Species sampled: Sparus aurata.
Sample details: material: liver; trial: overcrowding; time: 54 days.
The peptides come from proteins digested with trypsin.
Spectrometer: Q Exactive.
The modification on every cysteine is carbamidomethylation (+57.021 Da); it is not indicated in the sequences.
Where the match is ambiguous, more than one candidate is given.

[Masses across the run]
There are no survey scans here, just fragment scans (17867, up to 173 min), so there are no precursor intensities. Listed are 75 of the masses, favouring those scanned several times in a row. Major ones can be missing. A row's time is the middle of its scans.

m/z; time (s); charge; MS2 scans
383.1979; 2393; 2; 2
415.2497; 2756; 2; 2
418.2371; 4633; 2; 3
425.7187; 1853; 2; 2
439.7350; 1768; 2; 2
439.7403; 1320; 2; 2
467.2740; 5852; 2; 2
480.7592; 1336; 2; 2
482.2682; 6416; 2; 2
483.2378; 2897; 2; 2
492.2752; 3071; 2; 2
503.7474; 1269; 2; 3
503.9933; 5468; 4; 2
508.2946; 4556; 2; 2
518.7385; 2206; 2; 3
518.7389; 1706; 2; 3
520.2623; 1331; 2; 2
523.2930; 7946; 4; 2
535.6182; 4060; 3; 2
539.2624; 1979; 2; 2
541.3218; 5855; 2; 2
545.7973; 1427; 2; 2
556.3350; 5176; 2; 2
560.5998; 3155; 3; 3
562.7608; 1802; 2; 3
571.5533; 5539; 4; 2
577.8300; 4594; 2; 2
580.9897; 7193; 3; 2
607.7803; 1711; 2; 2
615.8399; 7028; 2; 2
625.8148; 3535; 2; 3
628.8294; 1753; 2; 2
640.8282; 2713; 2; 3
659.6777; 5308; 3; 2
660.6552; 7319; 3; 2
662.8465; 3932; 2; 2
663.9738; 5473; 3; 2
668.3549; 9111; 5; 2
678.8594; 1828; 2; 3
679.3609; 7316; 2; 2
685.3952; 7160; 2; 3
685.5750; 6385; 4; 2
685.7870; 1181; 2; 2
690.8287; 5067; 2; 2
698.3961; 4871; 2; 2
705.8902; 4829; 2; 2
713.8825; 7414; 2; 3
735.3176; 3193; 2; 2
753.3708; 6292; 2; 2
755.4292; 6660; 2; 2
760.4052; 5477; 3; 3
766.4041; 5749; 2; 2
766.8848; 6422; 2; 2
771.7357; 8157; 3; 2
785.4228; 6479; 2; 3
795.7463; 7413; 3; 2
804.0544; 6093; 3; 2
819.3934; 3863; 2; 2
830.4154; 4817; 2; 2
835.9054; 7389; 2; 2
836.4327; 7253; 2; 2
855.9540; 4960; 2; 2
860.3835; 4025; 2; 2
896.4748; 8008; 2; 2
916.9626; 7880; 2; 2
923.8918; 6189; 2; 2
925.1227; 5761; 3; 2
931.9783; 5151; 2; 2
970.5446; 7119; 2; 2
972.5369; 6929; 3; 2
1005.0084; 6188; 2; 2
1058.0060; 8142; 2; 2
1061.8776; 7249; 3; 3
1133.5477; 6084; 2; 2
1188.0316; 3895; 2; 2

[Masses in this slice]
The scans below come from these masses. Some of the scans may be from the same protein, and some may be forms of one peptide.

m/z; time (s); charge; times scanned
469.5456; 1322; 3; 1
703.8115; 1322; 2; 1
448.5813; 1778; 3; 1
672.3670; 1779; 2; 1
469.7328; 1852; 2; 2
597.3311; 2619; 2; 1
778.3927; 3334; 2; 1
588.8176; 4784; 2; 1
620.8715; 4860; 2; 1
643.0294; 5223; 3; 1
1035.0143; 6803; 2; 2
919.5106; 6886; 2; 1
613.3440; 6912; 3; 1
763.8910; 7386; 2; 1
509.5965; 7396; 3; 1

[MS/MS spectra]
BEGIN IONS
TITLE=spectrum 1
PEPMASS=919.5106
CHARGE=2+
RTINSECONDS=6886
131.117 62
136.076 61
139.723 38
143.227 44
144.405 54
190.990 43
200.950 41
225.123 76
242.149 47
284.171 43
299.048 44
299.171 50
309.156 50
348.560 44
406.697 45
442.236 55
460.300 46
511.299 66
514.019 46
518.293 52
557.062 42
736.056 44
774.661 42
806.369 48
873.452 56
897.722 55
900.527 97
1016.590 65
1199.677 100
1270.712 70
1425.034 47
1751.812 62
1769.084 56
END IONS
Interpretation: LQGPATAAEVYLILNHK (90%)
Protein: Glycerol-3-phosphate dehydrogenase [NAD(+)] (GPD1, A0A671W6R1)
Matched peaks: 136.08 imm Y | 225.12 b2-NH3 | 242.15 b2 | 284.17 y2 | 299.17 b3 | 511.30 y4 | 900.53 y7 | 1199.68 y10 | 1270.71 y11

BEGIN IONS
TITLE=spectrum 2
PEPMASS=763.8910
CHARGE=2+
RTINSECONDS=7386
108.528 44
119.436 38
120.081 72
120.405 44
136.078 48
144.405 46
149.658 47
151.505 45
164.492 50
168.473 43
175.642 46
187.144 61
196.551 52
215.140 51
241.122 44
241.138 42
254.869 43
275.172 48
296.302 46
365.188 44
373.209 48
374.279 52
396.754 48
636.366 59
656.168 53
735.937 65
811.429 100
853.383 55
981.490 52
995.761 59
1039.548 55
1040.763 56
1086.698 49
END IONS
Interpretation: ITTGDEVIEFFQK (90%)
Protein: Kynurenine 3-monooxygenase (KMO, A0A671TRG2)
Matched peaks: 120.08 imm F | 187.14 a2 | 215.14 b2 | 275.17 y2 | 373.21 b4 | 811.43 y6 | 1039.55 y8

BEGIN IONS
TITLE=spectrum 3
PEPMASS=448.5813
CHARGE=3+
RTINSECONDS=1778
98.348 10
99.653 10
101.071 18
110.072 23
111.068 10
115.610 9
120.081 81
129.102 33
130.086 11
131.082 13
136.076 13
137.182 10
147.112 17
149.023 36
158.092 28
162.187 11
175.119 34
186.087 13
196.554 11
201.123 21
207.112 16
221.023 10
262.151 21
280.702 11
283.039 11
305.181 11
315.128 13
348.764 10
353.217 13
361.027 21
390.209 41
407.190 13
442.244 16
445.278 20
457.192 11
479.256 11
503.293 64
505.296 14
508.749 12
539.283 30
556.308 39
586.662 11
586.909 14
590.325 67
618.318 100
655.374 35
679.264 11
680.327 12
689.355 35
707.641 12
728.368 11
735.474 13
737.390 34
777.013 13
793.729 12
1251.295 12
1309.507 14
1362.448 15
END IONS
Interpretation: KLEGQVADLQSR (99%)
Protein: Myosin, heavy chain 11a, smooth muscle (MYH11, A0A671WGG3)
Matched peaks: 101.07 imm Q | 158.09 y1-NH3 | 175.12 y1 | 262.15 y2 | 315.13 EGQ internal | 353.22 b3-H2O | 390.21 y3 | 503.29 y4 | 539.28 b5-NH3 | 556.31 b5 | 618.32 y5 | 655.37 b6 | 689.36 y6

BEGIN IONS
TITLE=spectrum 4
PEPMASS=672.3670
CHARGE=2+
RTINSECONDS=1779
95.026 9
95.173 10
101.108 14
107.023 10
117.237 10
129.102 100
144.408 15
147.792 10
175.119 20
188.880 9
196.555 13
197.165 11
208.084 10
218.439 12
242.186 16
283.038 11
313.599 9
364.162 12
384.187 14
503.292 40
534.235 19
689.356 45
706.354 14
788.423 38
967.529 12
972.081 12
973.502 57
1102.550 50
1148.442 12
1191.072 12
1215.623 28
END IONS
The same neutral mass as scan 3, in a different charge state and at about the same time. The peaks in common include scan 3's y1, y4 and y6.
Interpretation: KLEGQVADLQSR (99%)
Protein: Myosin, heavy chain 11a, smooth muscle (MYH11, A0A671WGG3)
Matched peaks: 101.11 a1 | 175.12 y1 | 242.19 b2 | 503.29 y4 | 689.36 y6 | 788.42 y7 | 973.50 y9 | 1102.55 y10 | 1215.62 y11

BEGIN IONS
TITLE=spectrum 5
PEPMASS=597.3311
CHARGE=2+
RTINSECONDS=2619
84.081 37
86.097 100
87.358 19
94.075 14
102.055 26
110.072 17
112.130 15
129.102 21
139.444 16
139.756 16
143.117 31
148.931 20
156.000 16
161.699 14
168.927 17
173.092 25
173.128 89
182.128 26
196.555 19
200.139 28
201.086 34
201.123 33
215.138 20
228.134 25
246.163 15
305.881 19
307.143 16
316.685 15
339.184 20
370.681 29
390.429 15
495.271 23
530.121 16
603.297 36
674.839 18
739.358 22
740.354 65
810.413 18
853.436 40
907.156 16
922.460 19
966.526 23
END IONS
Interpretation: QVIIHAGWNR (90%)
Protein: pancreatic elastase (CELA1, A0A671UE78)
Matched peaks: 86.10 imm L/I | 110.07 imm H | 200.14 a2 | 228.13 b2 | 370.68 y6 2+ | 603.30 y5 | 740.35 y6 | 853.44 y7 | 966.53 y8

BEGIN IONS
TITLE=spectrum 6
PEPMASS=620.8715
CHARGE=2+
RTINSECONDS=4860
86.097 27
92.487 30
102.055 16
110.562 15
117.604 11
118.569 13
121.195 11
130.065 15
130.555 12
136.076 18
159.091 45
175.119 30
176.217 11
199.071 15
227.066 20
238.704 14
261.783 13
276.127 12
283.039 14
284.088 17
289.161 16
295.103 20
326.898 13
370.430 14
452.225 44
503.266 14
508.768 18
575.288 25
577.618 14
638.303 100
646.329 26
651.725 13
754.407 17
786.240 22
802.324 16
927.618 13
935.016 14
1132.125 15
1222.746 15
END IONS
Interpretation: unknown

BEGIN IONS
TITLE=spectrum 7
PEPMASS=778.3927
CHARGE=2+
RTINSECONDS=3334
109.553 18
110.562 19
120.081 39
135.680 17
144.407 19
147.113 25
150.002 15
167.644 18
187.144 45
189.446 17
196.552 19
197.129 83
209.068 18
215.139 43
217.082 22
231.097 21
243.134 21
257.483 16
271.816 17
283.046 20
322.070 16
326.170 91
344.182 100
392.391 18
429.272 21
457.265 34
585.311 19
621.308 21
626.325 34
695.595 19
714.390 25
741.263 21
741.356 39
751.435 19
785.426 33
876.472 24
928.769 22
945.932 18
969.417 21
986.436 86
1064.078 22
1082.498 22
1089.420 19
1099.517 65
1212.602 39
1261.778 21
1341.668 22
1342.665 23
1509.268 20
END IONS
Interpretation: LTEIINMDHENVK (99%)
Protein: Glycerol-3-phosphate dehydrogenase [NAD(+)] (GPD1, A0A671W6R1)
Matched peaks: 147.11 y1 | 187.14 a2 | 197.13 b2-H2O | 215.14 b2 | 231.10 TE internal | 243.13 EI internal | 326.17 b3-H2O | 344.18 b3 | 429.27 a4 | 457.27 b4 | 626.33 y5 | 741.36 y6 | 969.42 y8-NH3 | 986.44 y8 | 1082.50 y9-NH3 | 1099.52 y9 | 1212.60 y10

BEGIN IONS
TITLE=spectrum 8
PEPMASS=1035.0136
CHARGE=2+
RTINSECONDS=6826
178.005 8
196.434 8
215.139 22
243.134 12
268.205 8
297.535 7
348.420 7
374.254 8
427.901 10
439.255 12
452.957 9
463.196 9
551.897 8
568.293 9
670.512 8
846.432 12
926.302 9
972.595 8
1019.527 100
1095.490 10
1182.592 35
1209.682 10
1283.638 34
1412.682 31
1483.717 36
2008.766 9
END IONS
Interpretation: ELLTEAETYPNTTLNFGR (90%)
Protein: Kynurenine 3-monooxygenase (KMO, A0A671TRG2)
Matched peaks: 215.14 a2 | 243.13 b2 | 439.26 b4-H2O | 568.29 b5-H2O | 1019.53 y9 | 1182.59 y10 | 1283.64 y11 | 1412.68 y12 | 1483.72 y13

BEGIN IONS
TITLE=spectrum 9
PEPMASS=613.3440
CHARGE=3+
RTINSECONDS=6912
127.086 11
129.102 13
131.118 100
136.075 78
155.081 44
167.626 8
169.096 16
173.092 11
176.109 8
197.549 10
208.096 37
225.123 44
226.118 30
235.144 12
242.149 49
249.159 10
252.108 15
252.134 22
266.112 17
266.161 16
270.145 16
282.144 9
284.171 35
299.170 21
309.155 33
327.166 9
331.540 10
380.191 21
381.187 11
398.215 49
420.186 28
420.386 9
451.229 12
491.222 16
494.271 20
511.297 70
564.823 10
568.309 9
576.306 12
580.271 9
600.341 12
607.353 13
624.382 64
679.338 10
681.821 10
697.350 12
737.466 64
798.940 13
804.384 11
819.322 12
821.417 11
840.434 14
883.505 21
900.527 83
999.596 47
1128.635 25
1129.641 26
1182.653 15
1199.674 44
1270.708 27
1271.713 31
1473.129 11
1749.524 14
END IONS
Same neutral mass as scan 1, in a different charge state and at about the same time. Shared peaks include that scan's b2, b3, y2, y4, y7, y10 and y11.
Interpretation: LQGPATAAEVYLILNHK (99%)
Protein: Glycerol-3-phosphate dehydrogenase [NAD(+)] (GPD1, A0A671W6R1)
Matched peaks: 127.09 GP-CO internal | 129.10 y1-H2O | 136.08 imm Y | 155.08 GP internal | 169.10 PA internal | 173.09 AT internal | 225.12 b2-NH3 | 226.12 GPA internal | 242.15 b2 | 252.11 NH internal | 252.13 PAT-H2O internal | 266.16 y2-H2O | 270.15 PAT internal | 282.14 b3-NH3 | 284.17 y2 | 299.17 b3 | 327.17 GPAT internal | 381.19 y3-NH3 | 398.22 y3 | 494.27 y4-NH3 | 511.30 y4 | 564.82 y9 2+ | 568.31 b6 | 600.34 y10 2+ | 607.35 y5-NH3 | 624.38 y5 | 737.47 y6 | 798.94 y15 2+ | 821.42 b9-H2O | 883.51 y7-NH3 | 900.53 y7 | 999.60 y8 | 1128.64 y9 | 1129.64 y9 iso1 | 1182.65 y10-NH3 | 1199.67 y10 | 1270.71 y11 | 1271.71 y11 iso1

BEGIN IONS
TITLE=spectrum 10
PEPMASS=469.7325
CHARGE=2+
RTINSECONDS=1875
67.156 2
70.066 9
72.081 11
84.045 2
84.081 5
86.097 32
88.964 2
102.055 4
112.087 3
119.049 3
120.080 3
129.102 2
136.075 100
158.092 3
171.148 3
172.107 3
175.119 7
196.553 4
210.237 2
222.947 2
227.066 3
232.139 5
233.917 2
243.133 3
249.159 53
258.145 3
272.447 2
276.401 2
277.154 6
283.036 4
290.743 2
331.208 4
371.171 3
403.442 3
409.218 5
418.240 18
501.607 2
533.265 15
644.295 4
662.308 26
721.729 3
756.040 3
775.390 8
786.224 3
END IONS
Interpretation: YLEDSVGR (99%)
Protein: pancreatic elastase (CELA1, A0A671UE78)
Matched peaks: 72.08 imm V | 84.05 imm E-H2O | 86.10 imm L/I | 102.06 imm E | 112.09 imm R-NH3 | 136.08 imm Y | 158.09 y1-NH3 | 175.12 y1 | 232.14 y2 | 243.13 LE internal | 249.16 a2 | 277.15 b2 | 331.21 y3 | 418.24 y4 | 533.27 y5 | 644.30 y6-H2O | 662.31 y6 | 775.39 y7

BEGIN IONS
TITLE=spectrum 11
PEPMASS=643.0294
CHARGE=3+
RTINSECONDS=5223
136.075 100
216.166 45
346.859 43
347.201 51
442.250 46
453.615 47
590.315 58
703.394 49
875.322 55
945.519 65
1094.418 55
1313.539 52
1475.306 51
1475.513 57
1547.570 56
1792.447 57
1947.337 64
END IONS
Interpretation: KLEELVGNVELLEEGKK (90%)
Protein: Myosin, heavy chain 11a, smooth muscle (MYH11, A0A671WGG3)
Matched peaks: 442.25 b8 2+ | 590.32 y5 | 703.39 y6 | 945.52 y8

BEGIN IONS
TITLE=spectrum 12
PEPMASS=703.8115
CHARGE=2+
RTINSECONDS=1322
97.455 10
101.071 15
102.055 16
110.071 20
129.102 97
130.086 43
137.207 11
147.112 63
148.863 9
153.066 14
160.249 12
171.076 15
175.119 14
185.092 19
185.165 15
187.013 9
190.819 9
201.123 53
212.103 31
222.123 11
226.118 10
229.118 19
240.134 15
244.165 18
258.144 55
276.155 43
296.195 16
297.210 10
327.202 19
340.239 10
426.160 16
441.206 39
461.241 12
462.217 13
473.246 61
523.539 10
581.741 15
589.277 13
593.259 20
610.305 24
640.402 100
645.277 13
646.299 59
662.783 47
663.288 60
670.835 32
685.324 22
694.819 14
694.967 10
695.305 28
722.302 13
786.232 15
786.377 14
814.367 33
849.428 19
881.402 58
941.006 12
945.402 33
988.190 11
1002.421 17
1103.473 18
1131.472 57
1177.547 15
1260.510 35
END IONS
Interpretation: DLQGRDEMGEEK (99%)
Protein: Myosin, heavy chain 11a, smooth muscle (MYH11, A0A671WGG3)
Matched peaks: 101.07 imm Q | 102.06 imm E | 129.10 y1-H2O | 130.09 y1-NH3 | 147.11 y1 | 201.12 a2 | 229.12 b2 | 258.14 y2-H2O | 276.16 y2 | 462.22 y4 | 593.26 y5 | 646.30 y11 2+ | 685.32 b6 | 695.31 precursor-NH3 2+ | 722.30 y6 | 786.38 a7 | 814.37 b7 | 945.40 b8 | 1002.42 b9 | 1103.47 a10 | 1131.47 b10 | 1260.51 b11

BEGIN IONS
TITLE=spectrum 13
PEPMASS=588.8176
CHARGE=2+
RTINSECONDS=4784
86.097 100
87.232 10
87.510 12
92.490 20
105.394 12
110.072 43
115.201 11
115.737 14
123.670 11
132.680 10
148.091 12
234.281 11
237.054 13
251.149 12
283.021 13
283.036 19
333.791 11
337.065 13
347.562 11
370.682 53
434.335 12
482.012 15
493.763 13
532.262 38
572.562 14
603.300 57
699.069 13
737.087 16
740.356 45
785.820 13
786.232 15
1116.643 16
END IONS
Relative to scan 5, this peptide measures about 17.03 Da lighter. Shared peaks include that scan's y5, y6 and y6 2+.
Interpretation: [Gln->pyro-Glu]-QVIIHAGWNR (90%)
Protein: pancreatic elastase (CELA1, A0A671UE78)
Matched peaks: 86.10 imm L/I | 110.07 imm H | 251.15 IH internal | 370.68 y6 2+ | 532.26 y4 | 603.30 y5 | 740.36 y6

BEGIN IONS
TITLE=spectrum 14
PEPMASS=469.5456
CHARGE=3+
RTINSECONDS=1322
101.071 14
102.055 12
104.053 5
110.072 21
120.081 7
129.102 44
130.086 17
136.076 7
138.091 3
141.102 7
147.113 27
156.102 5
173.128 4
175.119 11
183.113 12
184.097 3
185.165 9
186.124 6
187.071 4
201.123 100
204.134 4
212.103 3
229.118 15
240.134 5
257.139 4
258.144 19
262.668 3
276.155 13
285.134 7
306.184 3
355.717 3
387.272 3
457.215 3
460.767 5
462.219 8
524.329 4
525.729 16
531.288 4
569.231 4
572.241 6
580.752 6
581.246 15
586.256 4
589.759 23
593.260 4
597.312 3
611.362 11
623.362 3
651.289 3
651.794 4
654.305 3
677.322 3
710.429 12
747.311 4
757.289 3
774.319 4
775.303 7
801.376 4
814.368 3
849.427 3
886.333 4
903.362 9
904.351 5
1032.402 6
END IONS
The same neutral mass as scan 12, at another charge and at about the same time. The peaks in common include scan 12's b2, b7, y1, y2, y4 and y5.
Interpretation: DLQGRDEMGEEK (99%)
Protein: Myosin, heavy chain 11a, smooth muscle (MYH11, A0A671WGG3)
Matched peaks: 101.07 imm Q | 102.06 imm E | 104.05 imm M | 129.10 y1-H2O | 130.09 y1-NH3 | 147.11 y1 | 187.07 GE internal | 201.12 a2 | 229.12 b2 | 258.14 y2-H2O | 276.16 y2 | 457.22 QGRD internal | 462.22 y4 | 525.73 y9 2+ | 580.75 y10-H2O 2+ | 581.25 y10-NH3 2+ | 589.76 y10 2+ | 593.26 y5 | 814.37 b7
Looks chimeric with: EVVSHVIR [z=2] - 175.12 y1 | 387.27 y3 | 524.33 y4 | 611.36 y5 | 710.43 y6

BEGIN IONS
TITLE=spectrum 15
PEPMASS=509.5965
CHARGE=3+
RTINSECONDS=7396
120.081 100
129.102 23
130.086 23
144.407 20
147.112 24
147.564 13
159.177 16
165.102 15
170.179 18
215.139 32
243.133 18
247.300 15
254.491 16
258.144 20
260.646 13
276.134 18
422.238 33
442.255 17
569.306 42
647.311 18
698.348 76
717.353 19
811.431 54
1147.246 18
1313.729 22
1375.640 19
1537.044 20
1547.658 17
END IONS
Interpretation: ITTGDEVIEFFQK (99%)
Protein: Kynurenine 3-monooxygenase (KMO, A0A671TRG2)
Matched peaks: 120.08 imm F | 129.10 y1-H2O | 130.09 y1-NH3 | 147.11 y1 | 215.14 b2 | 243.13 IE internal | 258.14 y2-NH3 | 276.13 FQ internal | 422.24 y3 | 569.31 y4 | 698.35 y5 | 811.43 y6

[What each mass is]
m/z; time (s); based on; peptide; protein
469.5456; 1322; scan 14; DLQGRDEMGEEK; MYH11
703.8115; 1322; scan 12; DLQGRDEMGEEK; MYH11
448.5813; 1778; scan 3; KLEGQVADLQSR; MYH11
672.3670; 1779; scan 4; KLEGQVADLQSR; MYH11
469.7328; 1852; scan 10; YLEDSVGR; CELA1
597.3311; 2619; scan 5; QVIIHAGWNR; CELA1
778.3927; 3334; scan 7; LTEIINMDHENVK; GPD1
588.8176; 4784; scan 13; [Gln->pyro-Glu]-QVIIHAGWNR; CELA1
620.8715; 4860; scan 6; unknown; -
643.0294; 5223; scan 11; KLEELVGNVELLEEGKK; MYH11
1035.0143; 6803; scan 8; ELLTEAETYPNTTLNFGR; KMO
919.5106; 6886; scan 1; LQGPATAAEVYLILNHK; GPD1
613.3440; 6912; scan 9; LQGPATAAEVYLILNHK; GPD1
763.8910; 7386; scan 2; ITTGDEVIEFFQK; KMO
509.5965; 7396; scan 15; ITTGDEVIEFFQK; KMO

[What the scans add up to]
- Scans 1, 7 and 9: 2 peptides of Glycerol-3-phosphate dehydrogenase [NAD(+)] (GPD1, A0A671W6R1). These scans cover residues 51-63 and 299-315 of its 351 residues.
- Scans 2, 8 and 15: 2 peptides of Kynurenine 3-monooxygenase (KMO, A0A671TRG2). These scans cover residues 120-137 and 250-262 of its 471 residues.
- Scans 3, 4, 11, 12 and 14: 3 peptides of Myosin, heavy chain 11a, smooth muscle (MYH11, A0A671WGG3). These scans cover residues 1263-1274, 1386-1402 and 1586-1597 of its 1943 residues.
- Scans 5, 10 and 13: 2 peptides of pancreatic elastase (CELA1, A0A671UE78). These scans cover residues 24-31 and 107-116 of its 268 residues.